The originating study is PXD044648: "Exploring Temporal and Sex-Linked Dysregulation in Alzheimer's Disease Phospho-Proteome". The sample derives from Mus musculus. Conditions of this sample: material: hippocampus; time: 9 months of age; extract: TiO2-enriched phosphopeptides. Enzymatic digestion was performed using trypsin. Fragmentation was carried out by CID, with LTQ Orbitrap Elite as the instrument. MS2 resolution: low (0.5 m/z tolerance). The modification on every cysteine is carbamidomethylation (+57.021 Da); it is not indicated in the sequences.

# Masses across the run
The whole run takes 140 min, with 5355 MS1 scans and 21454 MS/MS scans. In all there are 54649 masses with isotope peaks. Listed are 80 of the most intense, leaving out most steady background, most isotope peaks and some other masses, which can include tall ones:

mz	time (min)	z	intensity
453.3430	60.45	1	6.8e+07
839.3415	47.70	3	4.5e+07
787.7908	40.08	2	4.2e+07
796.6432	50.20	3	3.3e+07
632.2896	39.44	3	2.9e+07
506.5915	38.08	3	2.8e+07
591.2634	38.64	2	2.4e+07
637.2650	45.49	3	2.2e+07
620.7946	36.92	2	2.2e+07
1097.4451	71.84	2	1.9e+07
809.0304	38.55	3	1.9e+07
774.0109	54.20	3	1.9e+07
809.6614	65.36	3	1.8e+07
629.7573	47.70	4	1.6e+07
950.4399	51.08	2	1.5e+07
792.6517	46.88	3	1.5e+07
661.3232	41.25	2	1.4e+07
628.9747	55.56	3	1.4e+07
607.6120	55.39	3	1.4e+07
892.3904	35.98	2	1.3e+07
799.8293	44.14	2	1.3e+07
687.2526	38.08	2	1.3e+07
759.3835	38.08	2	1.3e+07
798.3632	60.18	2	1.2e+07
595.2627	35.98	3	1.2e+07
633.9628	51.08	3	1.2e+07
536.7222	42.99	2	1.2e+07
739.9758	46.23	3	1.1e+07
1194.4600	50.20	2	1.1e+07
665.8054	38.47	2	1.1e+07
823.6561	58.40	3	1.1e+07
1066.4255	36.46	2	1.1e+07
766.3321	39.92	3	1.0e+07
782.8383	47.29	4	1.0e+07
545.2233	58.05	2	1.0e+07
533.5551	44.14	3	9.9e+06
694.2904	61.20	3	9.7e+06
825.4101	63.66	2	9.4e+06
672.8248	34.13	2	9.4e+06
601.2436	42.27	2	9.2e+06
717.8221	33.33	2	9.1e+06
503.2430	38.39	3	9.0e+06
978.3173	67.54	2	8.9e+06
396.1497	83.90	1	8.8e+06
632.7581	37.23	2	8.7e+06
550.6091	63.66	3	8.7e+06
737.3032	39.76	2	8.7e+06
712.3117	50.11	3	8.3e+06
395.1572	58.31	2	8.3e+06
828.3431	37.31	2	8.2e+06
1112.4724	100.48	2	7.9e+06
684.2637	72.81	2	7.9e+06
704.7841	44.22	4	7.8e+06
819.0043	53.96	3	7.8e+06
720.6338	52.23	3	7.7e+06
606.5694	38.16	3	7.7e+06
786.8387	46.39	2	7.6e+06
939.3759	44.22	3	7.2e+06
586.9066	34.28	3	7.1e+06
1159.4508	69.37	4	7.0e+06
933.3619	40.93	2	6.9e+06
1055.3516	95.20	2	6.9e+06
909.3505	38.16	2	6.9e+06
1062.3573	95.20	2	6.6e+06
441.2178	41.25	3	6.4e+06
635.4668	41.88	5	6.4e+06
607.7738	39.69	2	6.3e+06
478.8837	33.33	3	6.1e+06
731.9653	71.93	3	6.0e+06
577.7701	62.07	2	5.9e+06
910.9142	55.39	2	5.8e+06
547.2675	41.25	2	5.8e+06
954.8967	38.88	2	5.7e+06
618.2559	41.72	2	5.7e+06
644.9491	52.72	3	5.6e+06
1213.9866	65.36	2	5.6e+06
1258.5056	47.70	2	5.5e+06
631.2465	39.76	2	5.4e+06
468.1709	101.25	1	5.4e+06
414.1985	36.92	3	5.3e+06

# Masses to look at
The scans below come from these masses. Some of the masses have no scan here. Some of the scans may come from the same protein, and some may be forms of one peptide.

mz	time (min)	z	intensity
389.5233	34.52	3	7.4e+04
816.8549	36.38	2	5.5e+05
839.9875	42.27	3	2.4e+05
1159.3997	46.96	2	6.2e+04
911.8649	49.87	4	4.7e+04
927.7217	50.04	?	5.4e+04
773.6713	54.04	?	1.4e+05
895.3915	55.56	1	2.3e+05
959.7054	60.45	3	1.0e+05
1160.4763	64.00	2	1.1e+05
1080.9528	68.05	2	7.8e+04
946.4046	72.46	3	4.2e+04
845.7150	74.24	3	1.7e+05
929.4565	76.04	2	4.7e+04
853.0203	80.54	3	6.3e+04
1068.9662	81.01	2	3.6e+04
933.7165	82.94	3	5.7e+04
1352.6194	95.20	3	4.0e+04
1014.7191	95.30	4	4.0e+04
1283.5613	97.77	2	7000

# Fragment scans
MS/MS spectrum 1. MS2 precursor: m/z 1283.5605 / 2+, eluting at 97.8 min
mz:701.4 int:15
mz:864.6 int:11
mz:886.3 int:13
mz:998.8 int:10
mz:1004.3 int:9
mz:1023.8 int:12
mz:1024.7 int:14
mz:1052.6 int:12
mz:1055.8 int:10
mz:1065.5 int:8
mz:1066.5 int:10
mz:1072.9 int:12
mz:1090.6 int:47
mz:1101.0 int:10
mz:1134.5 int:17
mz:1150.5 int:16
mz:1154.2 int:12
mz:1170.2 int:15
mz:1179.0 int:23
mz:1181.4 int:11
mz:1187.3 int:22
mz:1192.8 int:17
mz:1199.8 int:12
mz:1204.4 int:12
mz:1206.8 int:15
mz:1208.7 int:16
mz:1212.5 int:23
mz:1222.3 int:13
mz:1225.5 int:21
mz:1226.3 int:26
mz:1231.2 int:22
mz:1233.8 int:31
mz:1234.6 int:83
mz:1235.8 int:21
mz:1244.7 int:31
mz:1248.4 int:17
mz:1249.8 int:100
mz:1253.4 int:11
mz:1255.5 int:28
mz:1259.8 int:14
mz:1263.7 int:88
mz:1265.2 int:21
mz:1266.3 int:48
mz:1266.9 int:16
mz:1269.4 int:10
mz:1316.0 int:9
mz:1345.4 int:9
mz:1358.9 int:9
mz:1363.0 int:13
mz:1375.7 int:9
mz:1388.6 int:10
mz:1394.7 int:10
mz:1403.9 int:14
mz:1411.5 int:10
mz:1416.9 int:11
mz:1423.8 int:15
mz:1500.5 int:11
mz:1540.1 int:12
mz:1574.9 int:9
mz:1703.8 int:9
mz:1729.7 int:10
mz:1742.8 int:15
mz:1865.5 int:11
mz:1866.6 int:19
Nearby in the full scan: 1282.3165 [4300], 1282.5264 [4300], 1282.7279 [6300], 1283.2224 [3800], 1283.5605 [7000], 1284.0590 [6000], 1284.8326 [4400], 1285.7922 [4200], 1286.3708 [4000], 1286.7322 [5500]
Fragment annotation:
  701.4 y6
  864.6 y7
  1500.5 y12
  1742.8 y14
  1066.5 b9
  1181.4 b10
  1865.5 b15
  1234.6 p-H3PO4^2
Matches:
* [Acetyl]-AT[Phospho]ALSEEELDNEDYYSLLNVR (confidence 0.50)
* [Acetyl]-ATALS[Phospho]EEELDNEDYYSLLNVR (confidence 0.40)
Source protein: DnaJ homolog subfamily C member 11 (Dnajc11, Q5U458)

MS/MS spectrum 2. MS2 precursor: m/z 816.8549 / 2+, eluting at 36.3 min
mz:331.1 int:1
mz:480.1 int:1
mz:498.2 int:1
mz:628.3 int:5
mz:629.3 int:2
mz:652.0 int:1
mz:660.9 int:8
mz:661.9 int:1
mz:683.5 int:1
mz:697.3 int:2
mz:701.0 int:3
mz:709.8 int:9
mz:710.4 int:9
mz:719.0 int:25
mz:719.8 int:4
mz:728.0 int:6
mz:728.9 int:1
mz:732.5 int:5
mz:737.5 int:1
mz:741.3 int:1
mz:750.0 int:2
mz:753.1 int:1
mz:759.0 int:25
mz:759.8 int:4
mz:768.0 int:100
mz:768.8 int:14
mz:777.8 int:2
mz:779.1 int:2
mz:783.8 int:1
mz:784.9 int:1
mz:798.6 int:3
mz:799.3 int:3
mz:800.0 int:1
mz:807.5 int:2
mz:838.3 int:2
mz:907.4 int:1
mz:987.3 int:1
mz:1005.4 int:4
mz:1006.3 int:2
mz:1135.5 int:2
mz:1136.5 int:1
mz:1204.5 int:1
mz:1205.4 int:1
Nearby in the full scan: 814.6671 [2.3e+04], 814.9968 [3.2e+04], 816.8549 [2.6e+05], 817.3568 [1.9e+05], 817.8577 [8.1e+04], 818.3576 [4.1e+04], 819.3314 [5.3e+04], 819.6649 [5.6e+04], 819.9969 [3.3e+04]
Fragment annotation:
  1005.4 y8
  709.8 y12^2
  628.3 b6
  907.4 y8-H3PO4
  660.9 y12-H3PO4^2
  697.3 b7-H3PO4
  1204.5 b11-H3PO4
  768.0 p-H3PO4^2
  629.3 b6 M+1
  1006.3 y8 M+1
  1205.4 b11-H3PO4 M+1
Matches:
* VDGKLDS[Phospho]PSRS[Phospho]PSK (confidence 0.75)
* VDGKLDS[Phospho]PS[Phospho]RSPSK (confidence 0.10)
Source protein: Phospholipid transfer protein C2CD2L (C2cd2l, Q80X80)

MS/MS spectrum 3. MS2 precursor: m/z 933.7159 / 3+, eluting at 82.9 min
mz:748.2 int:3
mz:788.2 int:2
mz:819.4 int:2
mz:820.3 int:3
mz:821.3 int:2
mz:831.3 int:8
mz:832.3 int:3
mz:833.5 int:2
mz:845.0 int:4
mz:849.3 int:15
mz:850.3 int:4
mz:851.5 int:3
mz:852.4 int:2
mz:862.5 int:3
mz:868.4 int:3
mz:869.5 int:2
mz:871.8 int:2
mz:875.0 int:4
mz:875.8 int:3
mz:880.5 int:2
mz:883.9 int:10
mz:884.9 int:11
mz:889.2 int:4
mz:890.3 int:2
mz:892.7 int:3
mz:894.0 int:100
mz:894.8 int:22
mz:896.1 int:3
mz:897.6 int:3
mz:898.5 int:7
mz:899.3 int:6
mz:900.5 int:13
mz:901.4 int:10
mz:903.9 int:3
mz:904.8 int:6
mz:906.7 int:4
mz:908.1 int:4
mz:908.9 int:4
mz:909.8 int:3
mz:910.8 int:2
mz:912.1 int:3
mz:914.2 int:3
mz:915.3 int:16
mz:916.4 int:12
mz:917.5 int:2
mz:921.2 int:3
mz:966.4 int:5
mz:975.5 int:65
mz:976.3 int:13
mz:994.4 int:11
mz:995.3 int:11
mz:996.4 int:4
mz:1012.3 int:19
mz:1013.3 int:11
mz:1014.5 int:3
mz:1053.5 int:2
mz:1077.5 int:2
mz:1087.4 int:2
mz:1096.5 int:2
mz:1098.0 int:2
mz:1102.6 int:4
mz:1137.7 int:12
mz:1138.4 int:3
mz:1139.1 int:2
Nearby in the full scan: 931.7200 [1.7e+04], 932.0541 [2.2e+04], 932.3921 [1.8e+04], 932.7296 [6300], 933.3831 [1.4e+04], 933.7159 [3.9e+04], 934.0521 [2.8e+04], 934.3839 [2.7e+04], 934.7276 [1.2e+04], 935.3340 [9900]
Fragment annotation:
  894.0 y14^2
  975.5 y15^2
  1137.7 y18^2
  849.3 b7
  1012.3 b8
  884.9 y14-H2O^2
  831.3 b7-H2O
  994.4 b8-H2O
  995.3 b8-NH3
  850.3 b7 M+1
  996.4 b8-NH3 M+1
  1013.3 b8 M+1
Matches:
* YTPYPNLYPDQS[Phospho]PSEDWTMEER isolated at M+1 (confidence 0.80)
* YTPYPNLYPDQSPS[Phospho]EDWTMEER isolated at M+1 (confidence 0.05)
Source protein: H(+)/Cl(-) exchange transporter 6 (Clcn6, O35454)

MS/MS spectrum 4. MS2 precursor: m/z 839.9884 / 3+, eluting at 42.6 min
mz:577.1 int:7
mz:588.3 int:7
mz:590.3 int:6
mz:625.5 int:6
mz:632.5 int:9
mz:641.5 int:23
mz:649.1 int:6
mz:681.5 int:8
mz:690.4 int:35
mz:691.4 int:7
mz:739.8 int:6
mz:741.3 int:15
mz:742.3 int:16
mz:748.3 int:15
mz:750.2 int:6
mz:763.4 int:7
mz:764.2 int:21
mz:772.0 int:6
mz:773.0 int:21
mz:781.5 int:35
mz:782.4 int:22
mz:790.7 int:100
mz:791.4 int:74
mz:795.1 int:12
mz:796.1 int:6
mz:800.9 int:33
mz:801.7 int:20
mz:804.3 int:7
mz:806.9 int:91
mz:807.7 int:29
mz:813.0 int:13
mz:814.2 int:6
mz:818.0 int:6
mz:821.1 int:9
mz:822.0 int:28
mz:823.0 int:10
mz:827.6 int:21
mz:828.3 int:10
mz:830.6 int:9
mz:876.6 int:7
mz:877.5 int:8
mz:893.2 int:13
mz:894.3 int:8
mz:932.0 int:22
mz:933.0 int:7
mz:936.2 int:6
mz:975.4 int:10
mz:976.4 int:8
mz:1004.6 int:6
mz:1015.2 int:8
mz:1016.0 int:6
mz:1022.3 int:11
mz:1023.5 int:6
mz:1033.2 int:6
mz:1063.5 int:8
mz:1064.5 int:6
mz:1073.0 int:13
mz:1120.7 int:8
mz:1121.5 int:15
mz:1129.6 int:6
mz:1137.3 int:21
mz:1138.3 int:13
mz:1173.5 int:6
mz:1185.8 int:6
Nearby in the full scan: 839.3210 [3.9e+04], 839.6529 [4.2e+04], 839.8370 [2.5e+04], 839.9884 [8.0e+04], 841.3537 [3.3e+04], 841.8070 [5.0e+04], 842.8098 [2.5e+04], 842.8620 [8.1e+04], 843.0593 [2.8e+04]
Fragment annotation:
  649.1 y5
  764.2 y6
  893.2 y7
  1022.3 y8
  1137.3 y9
  790.7 y13^2
  932.0 y16^2
  1015.2 y17^2
  1073.0 y18^2
  1129.6 y19^2
  936.2 b9
  590.3 b11^2
  690.4 b13^2
  1063.5 b19^2
  641.5 b13-H3PO4^2
  763.4 b15-H3PO4^2
  806.9 p-H3PO4^3
  894.3 y7 M+1
  1023.5 y8 M+1
  1138.3 y9 M+1
Matches:
* NGSLDS[Phospho]PGKQDAEDEEDEEDEK isolated at M+2 (confidence 0.85)
* NGS[Phospho]LDSPGKQDAEDEEDEEDEK isolated at M+2 (confidence 0.15)
Source protein: Nuclear migration protein nudC (Nudc, O35685)

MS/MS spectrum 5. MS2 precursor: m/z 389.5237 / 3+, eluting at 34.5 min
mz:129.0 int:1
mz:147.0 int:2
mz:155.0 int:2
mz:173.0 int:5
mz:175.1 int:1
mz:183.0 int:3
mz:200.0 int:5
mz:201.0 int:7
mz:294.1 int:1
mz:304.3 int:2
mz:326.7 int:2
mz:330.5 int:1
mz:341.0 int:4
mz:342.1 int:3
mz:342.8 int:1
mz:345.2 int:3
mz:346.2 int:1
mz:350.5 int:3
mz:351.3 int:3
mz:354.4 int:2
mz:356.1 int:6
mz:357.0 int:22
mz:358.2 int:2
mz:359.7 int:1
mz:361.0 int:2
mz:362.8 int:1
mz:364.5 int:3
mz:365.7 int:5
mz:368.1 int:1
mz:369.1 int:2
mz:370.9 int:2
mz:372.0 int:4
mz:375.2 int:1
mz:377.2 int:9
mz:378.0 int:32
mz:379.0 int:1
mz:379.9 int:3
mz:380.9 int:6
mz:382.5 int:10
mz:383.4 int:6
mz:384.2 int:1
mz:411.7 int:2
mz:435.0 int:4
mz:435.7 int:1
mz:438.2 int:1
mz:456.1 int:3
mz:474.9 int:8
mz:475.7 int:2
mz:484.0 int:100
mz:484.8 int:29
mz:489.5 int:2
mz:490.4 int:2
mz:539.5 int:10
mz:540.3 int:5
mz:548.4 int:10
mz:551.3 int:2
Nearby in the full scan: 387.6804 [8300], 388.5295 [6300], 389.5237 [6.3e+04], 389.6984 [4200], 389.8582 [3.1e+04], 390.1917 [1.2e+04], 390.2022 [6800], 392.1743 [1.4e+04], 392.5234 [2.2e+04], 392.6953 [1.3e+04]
Fragment annotation: nothing assigned
Matches: unknown

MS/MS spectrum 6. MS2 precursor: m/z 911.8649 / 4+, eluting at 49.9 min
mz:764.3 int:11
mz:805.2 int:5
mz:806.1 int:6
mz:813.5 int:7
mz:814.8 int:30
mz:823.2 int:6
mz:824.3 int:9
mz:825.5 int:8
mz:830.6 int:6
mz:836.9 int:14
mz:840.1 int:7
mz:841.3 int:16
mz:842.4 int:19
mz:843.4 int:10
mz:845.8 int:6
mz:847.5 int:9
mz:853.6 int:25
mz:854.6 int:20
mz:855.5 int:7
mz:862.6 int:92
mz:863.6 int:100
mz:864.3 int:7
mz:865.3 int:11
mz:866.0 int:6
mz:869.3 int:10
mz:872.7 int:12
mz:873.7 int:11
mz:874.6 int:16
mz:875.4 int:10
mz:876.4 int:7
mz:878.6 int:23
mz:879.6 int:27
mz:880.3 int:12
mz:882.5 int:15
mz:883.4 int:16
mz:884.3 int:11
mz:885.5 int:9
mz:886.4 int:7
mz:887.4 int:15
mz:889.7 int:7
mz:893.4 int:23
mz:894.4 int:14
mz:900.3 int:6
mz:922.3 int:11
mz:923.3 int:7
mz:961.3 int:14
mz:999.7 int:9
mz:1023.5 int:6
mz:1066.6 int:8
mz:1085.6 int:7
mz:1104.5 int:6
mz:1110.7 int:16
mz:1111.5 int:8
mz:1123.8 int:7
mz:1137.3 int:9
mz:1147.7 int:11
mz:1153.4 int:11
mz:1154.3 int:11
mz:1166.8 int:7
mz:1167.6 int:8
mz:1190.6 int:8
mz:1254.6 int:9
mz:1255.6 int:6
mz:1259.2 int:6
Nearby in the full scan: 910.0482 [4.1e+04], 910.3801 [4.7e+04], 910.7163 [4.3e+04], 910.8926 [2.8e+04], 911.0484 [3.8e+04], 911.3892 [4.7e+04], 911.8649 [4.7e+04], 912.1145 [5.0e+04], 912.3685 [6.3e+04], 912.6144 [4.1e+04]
Fragment annotation:
  764.3 y6
  893.4 y7
  1137.3 y9
  1259.2 y22^2
  887.4 b8
  1254.6 b23^2
  894.4 y7 M+1
Matches:
* DAEDQEAQLKN[Deamidated]GSLDS[Phospho]PGKQDAEDEEDEEDEK (confidence 0.70)
* DAEDQEAQLKNGSLDS[Phospho]PGKQDAEDEEDEEDEK isolated at M+1 (confidence 0.05)
Source protein: Nuclear migration protein nudC (Nudc, O35685), if the peptide is right

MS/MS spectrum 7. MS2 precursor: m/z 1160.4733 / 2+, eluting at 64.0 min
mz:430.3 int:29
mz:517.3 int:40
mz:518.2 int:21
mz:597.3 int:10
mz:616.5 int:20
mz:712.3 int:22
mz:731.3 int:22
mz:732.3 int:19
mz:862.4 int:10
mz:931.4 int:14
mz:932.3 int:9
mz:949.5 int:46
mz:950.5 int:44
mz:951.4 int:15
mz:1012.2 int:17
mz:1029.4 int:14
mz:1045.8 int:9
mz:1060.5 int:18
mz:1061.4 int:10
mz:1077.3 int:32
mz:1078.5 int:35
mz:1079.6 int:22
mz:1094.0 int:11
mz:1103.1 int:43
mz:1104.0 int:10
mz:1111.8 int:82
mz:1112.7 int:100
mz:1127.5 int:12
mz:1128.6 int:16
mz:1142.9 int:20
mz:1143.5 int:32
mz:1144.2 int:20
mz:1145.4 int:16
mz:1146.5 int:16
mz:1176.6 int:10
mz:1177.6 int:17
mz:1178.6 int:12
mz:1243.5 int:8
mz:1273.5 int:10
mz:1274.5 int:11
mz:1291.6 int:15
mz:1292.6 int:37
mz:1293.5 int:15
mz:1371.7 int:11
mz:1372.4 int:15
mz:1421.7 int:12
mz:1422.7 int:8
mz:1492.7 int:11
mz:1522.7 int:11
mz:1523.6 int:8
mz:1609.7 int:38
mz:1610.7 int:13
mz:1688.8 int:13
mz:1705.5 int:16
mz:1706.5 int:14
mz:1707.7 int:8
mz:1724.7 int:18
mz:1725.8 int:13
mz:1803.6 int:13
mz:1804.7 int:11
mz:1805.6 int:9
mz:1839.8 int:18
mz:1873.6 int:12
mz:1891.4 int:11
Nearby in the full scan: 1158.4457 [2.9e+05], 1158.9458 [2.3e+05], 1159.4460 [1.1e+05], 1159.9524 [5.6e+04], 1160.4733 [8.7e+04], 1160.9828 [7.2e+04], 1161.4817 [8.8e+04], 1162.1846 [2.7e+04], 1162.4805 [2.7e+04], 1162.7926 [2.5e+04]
Fragment annotation:
  430.3 y4
  517.3 y5
  616.5 y6
  731.3 y7
  862.4 y8
  949.5 y9
  1077.3 y10
  1176.6 y11
  1291.6 y12
  597.3 b5
  712.3 b6
  1029.4 b9
  1144.2 b10
  1243.5 b11
  1803.6 b16
  1274.5 y12-NH3
  931.4 b9-H3PO4
  1012.2 b9-NH3
  1273.5 b12-H3PO4
  1873.6 b17-NH3
  1111.8 p-H3PO4^2
  932.3 b9-H3PO4 M+1
  1804.7 b16 M+1
Matches:
* SNS[Phospho]LDDSTEDVQSMDVSPVSK (confidence 0.60)
* S[Phospho]NSLDDSTEDVQSMDVSPVSK (confidence 0.30)
Source protein: MAP7 domain-containing protein 2 (Map7d2, A2AG50)

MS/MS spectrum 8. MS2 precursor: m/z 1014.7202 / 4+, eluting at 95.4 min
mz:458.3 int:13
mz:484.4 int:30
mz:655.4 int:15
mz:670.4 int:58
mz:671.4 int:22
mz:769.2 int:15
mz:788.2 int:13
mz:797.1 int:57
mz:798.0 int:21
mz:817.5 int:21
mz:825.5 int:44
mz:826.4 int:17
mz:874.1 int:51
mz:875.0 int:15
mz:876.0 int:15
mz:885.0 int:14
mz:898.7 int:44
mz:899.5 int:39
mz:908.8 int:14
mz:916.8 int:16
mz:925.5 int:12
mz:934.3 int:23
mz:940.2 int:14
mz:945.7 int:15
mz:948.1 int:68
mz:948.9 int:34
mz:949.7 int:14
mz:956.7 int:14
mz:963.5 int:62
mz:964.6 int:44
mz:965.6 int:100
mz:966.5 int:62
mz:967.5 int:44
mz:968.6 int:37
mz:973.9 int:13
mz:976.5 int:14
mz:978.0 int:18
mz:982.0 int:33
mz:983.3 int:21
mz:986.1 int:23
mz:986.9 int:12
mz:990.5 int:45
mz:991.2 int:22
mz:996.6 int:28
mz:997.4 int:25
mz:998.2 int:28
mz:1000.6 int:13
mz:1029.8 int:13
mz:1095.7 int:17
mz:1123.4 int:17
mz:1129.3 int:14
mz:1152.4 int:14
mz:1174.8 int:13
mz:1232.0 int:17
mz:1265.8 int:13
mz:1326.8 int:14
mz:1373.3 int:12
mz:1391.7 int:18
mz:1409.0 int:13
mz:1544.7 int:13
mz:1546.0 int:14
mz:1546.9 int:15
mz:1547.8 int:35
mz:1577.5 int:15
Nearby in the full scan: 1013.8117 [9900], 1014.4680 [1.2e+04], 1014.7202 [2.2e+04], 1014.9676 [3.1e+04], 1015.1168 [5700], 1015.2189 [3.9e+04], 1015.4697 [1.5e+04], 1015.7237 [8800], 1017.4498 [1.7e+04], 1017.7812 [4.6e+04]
Fragment annotation:
  458.3 y4
  670.4 y6
  484.4 y9^2
  1095.7 y10
  797.1 y15^2
  817.5 b7
  1152.4 b20^2
  1373.3 b24^2
  1232.0 b21^2 or b22-H3PO4^2
  1544.7 b27^2 or b28-H3PO4^2
  671.4 y6 M+1
Matches:
* QILPT[Phospho]PSLIPTIEEEDSDEDCPQGSQQPSLPDPVSR isolated at M+1 (confidence 0.25)
* QILPTPSLIPT[Phospho]IEEEDSDEDCPQGSQQPSLPDPVSR isolated at M+1 (confidence 0.25)
* QILPTPSLIPTIEEEDS[Phospho]DEDCPQGSQQPSLPDPVSR isolated at M+1 (confidence 0.20)
* QILPTPS[Phospho]LIPTIEEEDSDEDCPQGSQQPSLPDPVSR isolated at M+1 (confidence 0.15)
Source protein: a variant or close relative of Protein FAM13C (Fam13c, Q9DBR2)

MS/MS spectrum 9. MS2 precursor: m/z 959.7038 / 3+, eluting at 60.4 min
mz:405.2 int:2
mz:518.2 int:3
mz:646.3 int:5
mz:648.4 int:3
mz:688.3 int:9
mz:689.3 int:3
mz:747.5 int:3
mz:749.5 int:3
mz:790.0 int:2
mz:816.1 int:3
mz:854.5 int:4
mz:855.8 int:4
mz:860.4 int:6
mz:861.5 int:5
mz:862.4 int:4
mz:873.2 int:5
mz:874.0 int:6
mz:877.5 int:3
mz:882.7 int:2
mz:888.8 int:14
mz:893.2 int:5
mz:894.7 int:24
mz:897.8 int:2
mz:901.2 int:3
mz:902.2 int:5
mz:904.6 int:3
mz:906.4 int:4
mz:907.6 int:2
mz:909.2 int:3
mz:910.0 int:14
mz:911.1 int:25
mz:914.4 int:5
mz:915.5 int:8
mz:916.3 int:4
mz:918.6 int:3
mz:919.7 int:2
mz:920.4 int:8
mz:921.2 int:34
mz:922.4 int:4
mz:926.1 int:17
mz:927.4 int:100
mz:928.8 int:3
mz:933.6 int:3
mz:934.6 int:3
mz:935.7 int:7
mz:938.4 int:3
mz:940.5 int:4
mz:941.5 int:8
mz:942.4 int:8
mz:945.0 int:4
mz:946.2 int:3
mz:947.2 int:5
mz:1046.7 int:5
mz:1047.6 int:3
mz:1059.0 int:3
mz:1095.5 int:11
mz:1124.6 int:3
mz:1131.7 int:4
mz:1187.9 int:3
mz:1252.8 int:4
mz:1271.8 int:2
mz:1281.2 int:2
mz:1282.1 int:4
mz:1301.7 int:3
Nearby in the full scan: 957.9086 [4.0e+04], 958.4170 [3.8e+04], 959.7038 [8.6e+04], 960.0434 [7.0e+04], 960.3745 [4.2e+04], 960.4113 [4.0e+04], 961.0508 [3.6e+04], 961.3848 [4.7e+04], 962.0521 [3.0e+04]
Fragment annotation:
  405.2 y3
  518.2 y4
  646.3 y6
  747.5 y7
  1095.5 y19^2
  688.3 b6
  1301.7 b23^2
  1124.6 y20-H3PO4^2
  933.6 b17-H3PO4^2
  1131.7 b21-H3PO4^2
  1187.9 b22-H3PO4^2
  894.7 b15-H2O^2 or b15-NH3^2
  927.4 p-H3PO4^3
  689.3 b6 M+1
Matches:
* SDISERPS[Phospho]VDDVES[Phospho]ETGS[Phospho]TGALETR (confidence 0.35)
* SDISERPS[Phospho]VDDVES[Phospho]ET[Phospho]GSTGALETR (confidence 0.05)
* S[Phospho]DISERPSVDDVES[Phospho]ETGS[Phospho]TGALETR (confidence 0.05)
* SDISERPS[Phospho]VDDVES[Phospho]ETGST[Phospho]GALETR (confidence 0.05)
Source protein: Phospholipid transfer protein C2CD2L (C2cd2l, Q80X80), if the peptide is right

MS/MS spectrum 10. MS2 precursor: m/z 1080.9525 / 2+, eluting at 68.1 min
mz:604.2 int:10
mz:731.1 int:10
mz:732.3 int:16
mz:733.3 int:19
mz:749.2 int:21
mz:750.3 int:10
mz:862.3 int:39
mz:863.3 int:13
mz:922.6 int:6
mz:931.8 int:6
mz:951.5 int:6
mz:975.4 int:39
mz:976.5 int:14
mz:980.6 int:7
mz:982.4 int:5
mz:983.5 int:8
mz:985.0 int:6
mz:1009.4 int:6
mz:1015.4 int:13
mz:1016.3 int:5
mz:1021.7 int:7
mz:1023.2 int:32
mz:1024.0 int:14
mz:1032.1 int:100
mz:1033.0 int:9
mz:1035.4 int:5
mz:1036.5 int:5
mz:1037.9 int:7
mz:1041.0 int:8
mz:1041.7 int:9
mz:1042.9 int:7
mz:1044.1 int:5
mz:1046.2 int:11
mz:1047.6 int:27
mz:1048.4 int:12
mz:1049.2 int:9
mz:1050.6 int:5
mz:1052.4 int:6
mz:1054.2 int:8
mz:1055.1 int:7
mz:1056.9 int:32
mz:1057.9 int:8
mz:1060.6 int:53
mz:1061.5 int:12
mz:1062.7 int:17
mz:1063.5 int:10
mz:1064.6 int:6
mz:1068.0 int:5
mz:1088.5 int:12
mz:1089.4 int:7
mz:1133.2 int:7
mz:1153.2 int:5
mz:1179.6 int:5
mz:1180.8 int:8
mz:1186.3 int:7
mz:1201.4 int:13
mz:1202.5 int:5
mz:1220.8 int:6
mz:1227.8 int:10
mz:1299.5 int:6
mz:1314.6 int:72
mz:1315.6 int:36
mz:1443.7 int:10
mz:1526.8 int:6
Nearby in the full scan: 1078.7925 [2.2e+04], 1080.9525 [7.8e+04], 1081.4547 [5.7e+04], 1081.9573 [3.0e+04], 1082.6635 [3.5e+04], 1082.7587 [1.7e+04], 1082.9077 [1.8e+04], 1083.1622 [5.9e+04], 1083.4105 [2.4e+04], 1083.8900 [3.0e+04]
Fragment annotation:
  604.2 y5
  733.3 y6
  862.3 y7
  975.4 y8
  1088.5 y9
  1314.6 y11
  1443.7 y12
  980.6 y16^2
  1186.3 b10
  1299.5 b11
  1526.8 y13-H3PO4
  749.2 b7-H3PO4
  1201.4 b11-H3PO4
  1032.1 p-H3PO4^2
  750.3 b7-H3PO4 M+1
  863.3 y7 M+1
  976.5 y8 M+1
  1089.4 y9 M+1
  1202.5 b11-H3PO4 M+1
  1315.6 y11 M+1
Matches:
* NSGYDT[Phospho]EPEIIEETNVDR (confidence 0.80)
* NS[Phospho]GYDTEPEIIEETNVDR (confidence 0.20)
Source protein: RIKEN cDNA D430041D05 gene (D430041D05Rik, A0A2R8VKG2)

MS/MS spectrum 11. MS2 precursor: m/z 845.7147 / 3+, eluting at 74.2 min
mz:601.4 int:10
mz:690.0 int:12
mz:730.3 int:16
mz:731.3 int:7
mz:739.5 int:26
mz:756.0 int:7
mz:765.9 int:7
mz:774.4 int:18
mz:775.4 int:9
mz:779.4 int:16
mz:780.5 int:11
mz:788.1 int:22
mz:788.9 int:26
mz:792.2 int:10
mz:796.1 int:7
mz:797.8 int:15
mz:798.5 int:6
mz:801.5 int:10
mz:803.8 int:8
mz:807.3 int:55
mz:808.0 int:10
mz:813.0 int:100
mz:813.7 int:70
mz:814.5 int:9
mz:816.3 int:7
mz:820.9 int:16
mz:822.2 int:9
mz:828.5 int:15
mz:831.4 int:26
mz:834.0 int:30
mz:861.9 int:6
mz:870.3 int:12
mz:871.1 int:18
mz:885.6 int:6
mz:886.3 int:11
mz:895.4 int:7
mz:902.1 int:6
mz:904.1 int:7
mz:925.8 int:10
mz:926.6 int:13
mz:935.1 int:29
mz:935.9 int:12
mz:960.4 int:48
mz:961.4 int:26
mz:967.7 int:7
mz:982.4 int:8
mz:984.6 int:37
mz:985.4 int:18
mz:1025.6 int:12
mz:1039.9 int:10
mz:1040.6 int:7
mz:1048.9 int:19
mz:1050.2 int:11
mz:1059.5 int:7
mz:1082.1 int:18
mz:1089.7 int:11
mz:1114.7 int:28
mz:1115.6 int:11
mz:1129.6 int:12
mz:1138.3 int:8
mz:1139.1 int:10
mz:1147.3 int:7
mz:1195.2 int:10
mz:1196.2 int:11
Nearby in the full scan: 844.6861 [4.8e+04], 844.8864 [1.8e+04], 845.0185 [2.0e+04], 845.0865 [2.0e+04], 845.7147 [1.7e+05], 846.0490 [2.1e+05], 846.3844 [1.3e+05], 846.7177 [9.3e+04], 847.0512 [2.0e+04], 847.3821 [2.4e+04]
Fragment annotation:
  601.4 y5
  730.3 y6
  831.4 y7
  960.4 y8
  1059.5 y9
  756.0 y12^2
  870.3 y14^2
  935.1 y15^2
  984.6 y16^2
  1048.9 y17^2
  1114.7 y18^2
  1196.2 y19^2
  796.1 b7
  1025.6 b17^2
  1082.1 b18^2
  1195.2 b20^2
  690.0 b12-H3PO4^2
  1089.7 b19-H3PO4^2
  731.3 y6 M+1
  961.4 y8 M+1
Matches:
* GSYMEVEDNRS[Phospho]QVETEDLILK (confidence 0.99)
Source protein: Aquaporin-4 (Aqp4, P55088)

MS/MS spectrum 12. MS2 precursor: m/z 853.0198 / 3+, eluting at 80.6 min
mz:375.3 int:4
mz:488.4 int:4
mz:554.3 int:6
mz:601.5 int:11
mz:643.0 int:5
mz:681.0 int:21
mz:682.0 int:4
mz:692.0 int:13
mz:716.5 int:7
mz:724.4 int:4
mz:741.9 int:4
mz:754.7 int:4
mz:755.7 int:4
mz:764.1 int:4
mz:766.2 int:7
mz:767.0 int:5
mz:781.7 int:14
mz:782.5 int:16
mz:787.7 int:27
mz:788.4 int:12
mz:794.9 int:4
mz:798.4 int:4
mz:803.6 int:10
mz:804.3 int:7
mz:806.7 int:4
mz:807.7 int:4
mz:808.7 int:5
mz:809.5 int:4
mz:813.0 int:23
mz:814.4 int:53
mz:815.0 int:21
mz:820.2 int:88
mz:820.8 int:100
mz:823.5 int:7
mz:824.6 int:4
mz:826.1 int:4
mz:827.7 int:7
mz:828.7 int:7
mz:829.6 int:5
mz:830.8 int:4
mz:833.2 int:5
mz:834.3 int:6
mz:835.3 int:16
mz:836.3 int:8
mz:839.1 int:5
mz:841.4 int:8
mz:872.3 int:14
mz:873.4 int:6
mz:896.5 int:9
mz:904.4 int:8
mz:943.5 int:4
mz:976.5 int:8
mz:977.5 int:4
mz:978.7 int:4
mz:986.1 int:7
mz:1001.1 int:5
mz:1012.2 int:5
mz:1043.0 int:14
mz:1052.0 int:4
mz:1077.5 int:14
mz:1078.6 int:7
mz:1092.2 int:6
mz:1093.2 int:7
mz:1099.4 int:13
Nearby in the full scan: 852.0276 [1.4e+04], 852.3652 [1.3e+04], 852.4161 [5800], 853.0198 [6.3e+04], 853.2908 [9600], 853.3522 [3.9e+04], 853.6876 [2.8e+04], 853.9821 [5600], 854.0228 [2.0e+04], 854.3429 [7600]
Fragment annotation:
  375.3 y3
  488.4 y4
  601.5 y5
  716.5 y6
  976.5 y8
  1077.5 y9
  681.0 y12^2
  813.0 y14^2
  896.5 y15^2
  766.2 b6
  904.4 y16-H3PO4^2
  554.3 b5-H3PO4
  835.3 b7-H3PO4
  1099.4 b9-H3PO4
  692.0 b12-H3PO4^2
  782.5 b13-H2O^2
  872.3 b15-H3PO4^2
  1043.0 b18-H3PO4^2
  820.8 p-H3PO4^3
  836.3 b7-H3PO4 M+1
  977.5 y8 M+1
  1078.6 y9 M+1
Matches:
* S[Phospho]RQSLNS[Phospho]PS[Phospho]PGETEMDLLVTR (confidence 0.45)
* SRQS[Phospho]LNS[Phospho]PS[Phospho]PGETEMDLLVTR (confidence 0.45)
Source protein: RIKEN cDNA D430041D05 gene (D430041D05Rik, A0A2R8VKG2)

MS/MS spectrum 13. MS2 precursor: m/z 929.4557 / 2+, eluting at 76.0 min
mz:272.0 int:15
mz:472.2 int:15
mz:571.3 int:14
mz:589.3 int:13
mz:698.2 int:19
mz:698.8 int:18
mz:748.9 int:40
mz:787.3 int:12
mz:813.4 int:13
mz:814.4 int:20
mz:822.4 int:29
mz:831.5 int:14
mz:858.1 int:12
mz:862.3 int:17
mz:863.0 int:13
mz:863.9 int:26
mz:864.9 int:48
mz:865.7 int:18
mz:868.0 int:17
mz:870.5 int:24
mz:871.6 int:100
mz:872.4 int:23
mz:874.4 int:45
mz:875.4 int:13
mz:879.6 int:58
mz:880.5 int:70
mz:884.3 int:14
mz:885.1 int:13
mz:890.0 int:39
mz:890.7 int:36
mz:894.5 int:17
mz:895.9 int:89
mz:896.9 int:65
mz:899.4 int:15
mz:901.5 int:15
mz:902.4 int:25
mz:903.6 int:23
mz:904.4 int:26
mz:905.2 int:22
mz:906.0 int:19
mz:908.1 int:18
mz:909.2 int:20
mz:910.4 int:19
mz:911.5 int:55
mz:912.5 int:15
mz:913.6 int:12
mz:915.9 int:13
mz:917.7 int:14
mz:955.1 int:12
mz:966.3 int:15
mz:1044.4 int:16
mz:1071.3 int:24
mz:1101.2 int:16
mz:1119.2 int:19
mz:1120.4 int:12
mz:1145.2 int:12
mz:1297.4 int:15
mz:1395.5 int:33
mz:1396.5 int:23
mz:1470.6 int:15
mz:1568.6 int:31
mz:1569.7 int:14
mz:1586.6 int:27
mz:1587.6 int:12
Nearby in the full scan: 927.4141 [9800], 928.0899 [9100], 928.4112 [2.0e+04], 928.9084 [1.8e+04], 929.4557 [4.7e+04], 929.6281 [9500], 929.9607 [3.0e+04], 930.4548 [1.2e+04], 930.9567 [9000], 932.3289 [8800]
Fragment annotation:
  272.0 y2
  472.2 y4
  571.3 y5
  787.3 y7
  874.4 y8
  1044.4 y10
  1395.5 y13
  698.2 y13^2
  748.9 y14^2
  822.4 y15^2
  814.4 b7
  1071.3 b10
  1586.6 b15
  966.3 b9-H2O
  1568.6 b15-H2O
  880.5 p-H3PO4^2
  875.4 y8 M+1
  1396.5 y13 M+1
  1569.7 b15-H2O M+1
  1587.6 b15 M+1
Matches:
* ITFTPS[Phospho]SGISSEVTVPR (confidence 0.50)
* ITFTPSS[Phospho]GISSEVTVPR (confidence 0.45)
Source protein: Tenascin-R (Tnr, Q8BYI9)

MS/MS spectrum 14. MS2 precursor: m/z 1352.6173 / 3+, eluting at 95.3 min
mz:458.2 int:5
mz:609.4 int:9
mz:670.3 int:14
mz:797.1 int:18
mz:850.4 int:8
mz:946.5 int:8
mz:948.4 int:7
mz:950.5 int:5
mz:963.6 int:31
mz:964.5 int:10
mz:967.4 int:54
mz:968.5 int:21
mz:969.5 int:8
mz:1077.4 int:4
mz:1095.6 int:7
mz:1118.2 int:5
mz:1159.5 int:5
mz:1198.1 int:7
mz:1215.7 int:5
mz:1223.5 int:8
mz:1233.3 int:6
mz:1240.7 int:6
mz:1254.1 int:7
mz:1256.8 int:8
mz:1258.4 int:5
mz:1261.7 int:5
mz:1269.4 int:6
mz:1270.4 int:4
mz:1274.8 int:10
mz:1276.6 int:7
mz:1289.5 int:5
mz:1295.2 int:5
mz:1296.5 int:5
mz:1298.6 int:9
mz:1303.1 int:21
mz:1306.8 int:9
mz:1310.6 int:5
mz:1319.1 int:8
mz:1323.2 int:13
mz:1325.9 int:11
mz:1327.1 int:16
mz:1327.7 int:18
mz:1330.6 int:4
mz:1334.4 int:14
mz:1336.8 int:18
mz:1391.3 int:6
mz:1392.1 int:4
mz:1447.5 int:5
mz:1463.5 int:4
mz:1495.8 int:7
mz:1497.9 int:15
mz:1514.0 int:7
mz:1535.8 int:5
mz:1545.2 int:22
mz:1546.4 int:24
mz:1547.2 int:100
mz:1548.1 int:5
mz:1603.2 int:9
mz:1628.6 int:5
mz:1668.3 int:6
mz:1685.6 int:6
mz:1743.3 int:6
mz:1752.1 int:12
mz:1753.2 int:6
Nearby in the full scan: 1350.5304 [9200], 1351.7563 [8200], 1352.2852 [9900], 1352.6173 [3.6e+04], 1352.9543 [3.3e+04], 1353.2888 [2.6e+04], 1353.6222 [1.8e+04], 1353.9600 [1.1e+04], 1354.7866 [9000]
Fragment annotation:
  458.2 y4
  670.3 y6
  967.4 y9
  1095.6 y10
  1223.5 y11
  1310.6 y12
  797.1 y15^2
  1391.3 y24^2
  1447.5 y25^2
  1546.4 y27^2
  1603.2 y28^2
  1752.1 y31^2
  850.4 b8
  963.6 b9
  1274.8 b12
  950.5 y9-NH3
  946.5 b9-NH3
  1256.8 b12-H2O
  1535.8 b27-H2O^2
  1497.9 y26^2 or y27-H3PO4^2
  964.5 b9 M+1
  968.5 y9 M+1
Matches:
* QILPTPSLIPTIEEEDS[Phospho]DEDCPQGSQQPSLPDPVSR isolated at M+1 (confidence 0.45)
* QILPTPSLIPTIEEEDSDEDCPQ[Deamidated]GS[Phospho]QQPSLPDPVSR (confidence 0.30)
* QILPTPSLIPTIEEEDSDEDCPQGS[Phospho]QQPSLPDPVSR isolated at M+1 (confidence 0.05)
Source protein: a variant or close relative of Protein FAM13C (Fam13c, Q9DBR2), if the peptide is right

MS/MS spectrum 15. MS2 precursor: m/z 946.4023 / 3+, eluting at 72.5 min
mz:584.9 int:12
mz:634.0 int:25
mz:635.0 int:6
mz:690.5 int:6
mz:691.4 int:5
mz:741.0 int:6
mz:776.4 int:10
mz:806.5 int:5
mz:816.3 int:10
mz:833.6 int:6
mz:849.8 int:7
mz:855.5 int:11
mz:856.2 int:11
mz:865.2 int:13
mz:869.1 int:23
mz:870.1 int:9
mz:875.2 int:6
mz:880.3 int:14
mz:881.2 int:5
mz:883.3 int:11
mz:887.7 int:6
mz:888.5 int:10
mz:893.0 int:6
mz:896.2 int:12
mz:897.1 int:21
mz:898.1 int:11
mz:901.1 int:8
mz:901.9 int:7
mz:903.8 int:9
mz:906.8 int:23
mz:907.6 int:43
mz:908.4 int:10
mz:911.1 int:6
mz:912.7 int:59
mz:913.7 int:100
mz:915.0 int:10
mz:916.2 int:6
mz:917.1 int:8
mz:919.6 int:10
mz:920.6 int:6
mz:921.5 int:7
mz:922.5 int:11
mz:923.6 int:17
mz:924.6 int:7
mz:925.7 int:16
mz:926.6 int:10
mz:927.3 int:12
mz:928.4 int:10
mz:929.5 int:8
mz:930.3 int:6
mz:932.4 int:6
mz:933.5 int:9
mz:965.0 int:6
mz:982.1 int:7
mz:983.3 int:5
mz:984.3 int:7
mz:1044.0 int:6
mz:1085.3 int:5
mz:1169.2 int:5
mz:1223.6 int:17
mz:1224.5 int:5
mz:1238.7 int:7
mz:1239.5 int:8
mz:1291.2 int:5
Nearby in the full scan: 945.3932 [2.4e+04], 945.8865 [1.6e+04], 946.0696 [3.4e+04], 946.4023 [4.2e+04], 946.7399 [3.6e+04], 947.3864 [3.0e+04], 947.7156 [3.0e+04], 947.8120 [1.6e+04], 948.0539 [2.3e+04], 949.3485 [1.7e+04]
Fragment annotation:
  634.0 y11^2
  741.0 y13^2
  776.4 y14^2
  869.1 y16^2
  925.7 y17^2
  982.1 y18^2
  912.7 b18^2
  856.2 b8-H2O
  913.7 p-H3PO4^3
Matches:
* S[Phospho]SSCGDAELLGQATLPVGS[Phospho]PSRPM[Oxidation]SR isolated at M+1 (confidence 0.20)
* SS[Phospho]SCGDAELLGQATLPVGS[Phospho]PSRPM[Oxidation]SR isolated at M+1 (confidence 0.10)
* SSS[Phospho]CGDAELLGQATLPVGS[Phospho]PSRPM[Oxidation]SR isolated at M+1 (confidence 0.10)
* S[Phospho]SSCGDAELLGQATLPVGSPSRPM[Oxidation]S[Phospho]R isolated at M+1 (confidence 0.10)
Source protein: Phospholipid transfer protein C2CD2L (C2cd2l, Q80X80), if the peptide is right

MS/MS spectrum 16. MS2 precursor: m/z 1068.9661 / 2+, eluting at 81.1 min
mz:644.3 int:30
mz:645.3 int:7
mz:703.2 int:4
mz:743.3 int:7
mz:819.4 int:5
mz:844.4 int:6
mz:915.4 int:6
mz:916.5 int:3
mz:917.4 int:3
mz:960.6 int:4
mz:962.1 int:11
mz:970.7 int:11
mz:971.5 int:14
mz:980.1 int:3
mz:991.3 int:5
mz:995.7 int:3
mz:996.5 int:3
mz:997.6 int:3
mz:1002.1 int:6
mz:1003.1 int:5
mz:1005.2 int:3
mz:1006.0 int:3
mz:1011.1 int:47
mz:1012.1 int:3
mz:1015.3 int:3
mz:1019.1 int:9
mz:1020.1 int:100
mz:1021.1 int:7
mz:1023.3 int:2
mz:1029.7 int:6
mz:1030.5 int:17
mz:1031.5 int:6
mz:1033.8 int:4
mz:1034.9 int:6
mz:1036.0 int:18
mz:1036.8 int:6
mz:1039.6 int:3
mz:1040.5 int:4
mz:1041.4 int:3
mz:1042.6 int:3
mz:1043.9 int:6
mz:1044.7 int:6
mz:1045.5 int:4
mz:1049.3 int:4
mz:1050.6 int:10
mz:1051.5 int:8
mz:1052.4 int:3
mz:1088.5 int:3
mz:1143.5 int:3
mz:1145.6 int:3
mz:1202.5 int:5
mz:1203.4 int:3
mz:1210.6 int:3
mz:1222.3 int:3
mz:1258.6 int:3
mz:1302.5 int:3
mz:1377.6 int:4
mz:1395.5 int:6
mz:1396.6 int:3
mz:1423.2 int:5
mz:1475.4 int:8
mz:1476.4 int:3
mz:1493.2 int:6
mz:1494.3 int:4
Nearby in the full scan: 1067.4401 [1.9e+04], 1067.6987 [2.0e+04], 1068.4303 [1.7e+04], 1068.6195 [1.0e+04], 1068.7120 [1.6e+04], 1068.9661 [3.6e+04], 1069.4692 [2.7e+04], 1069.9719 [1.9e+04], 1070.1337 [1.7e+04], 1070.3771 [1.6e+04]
Fragment annotation:
  644.3 y5
  743.3 y6
  844.4 y7
  915.4 y8
  1143.5 y10
  1258.6 y11
  1222.3 b10
  1395.5 b13-H3PO4
  1475.4 b13-H2O
  1020.1 p-H3PO4^2
  645.3 y5 M+1
  916.5 y8 M+1
  1396.6 b13-H3PO4 M+1
Matches:
* KS[Phospho]S[Phospho]TVSEDVEATVPMLQR (confidence 0.20)
* KSS[Phospho]TVS[Phospho]EDVEATVPMLQR (confidence 0.20)
* KS[Phospho]STVS[Phospho]EDVEATVPMLQR (confidence 0.20)
* KS[Phospho]ST[Phospho]VSEDVEATVPMLQR (confidence 0.10)
Source protein: Volume-regulated anion channel subunit LRRC8A (Lrrc8a, Q80WG5), if the peptide is right

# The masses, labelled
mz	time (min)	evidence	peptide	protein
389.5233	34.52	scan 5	not assigned	-
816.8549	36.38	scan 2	VDGKLDS[Phospho]PSRS[Phospho]PSK (site uncertain)	C2cd2l
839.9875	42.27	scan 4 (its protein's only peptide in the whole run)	NGSLDS[Phospho]PGKQDAEDEEDEEDEK isolated at M+2 (site uncertain)	Nudc (rests on one peptide)
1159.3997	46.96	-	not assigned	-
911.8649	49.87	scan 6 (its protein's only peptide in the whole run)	DAEDQEAQLKN[Deamidated]GSLDS[Phospho]PGKQDAEDEEDEEDEK (uncertain)	Nudc, if the peptide is right (rests on one peptide)
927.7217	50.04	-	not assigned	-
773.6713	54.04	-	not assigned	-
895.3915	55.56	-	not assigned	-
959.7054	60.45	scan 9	SDISERPS[Phospho]VDDVES[Phospho]ETGS[Phospho]TGALETR (only a guess)	C2cd2l, if the peptide is right
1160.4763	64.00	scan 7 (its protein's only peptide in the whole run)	SNS[Phospho]LDDSTEDVQSMDVSPVSK (site uncertain)	Map7d2 (rests on one peptide)
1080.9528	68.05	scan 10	NSGYDT[Phospho]EPEIIEETNVDR (site uncertain)	RIKEN cDNA D430041D05 gene (A0A2R8VKG2)
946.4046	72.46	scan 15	S[Phospho]SSCGDAELLGQATLPVGS[Phospho]PSRPM[Oxidation]SR isolated at M+1 (only a guess)	C2cd2l, if the peptide is right
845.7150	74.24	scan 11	GSYMEVEDNRS[Phospho]QVETEDLILK	Aqp4
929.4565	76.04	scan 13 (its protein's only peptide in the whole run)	ITFTPS[Phospho]SGISSEVTVPR (site uncertain)	Tnr (rests on one peptide)
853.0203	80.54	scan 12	S[Phospho]RQSLNS[Phospho]PS[Phospho]PGETEMDLLVTR (site uncertain)	RIKEN cDNA D430041D05 gene (A0A2R8VKG2)
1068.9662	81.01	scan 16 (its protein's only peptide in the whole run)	KS[Phospho]S[Phospho]TVSEDVEATVPMLQR (only a guess)	Lrrc8a, if the peptide is right (rests on one peptide)
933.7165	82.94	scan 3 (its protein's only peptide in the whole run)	YTPYPNLYPDQS[Phospho]PSEDWTMEER isolated at M+1 (site uncertain)	Clcn6 (rests on one peptide)
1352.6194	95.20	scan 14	QILPTPSLIPTIEEEDS[Phospho]DEDCPQGSQQPSLPDPVSR isolated at M+1 (only a guess)	a variant or close relative of Fam13c, if the peptide is right
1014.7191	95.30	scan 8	QILPT[Phospho]PSLIPTIEEEDSDEDCPQGSQQPSLPDPVSR isolated at M+1 (site uncertain)	a variant or close relative of Fam13c
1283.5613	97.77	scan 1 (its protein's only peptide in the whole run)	[Acetyl]-AT[Phospho]ALSEEELDNEDYYSLLNVR (site uncertain)	Dnajc11 (rests on one peptide)

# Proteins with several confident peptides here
- Scans 10 and 12: 2 peptides of RIKEN cDNA D430041D05 gene (D430041D05Rik, A0A2R8VKG2). These scans cover residues 1723-1743 and 1752-1769 of its 2099 residues.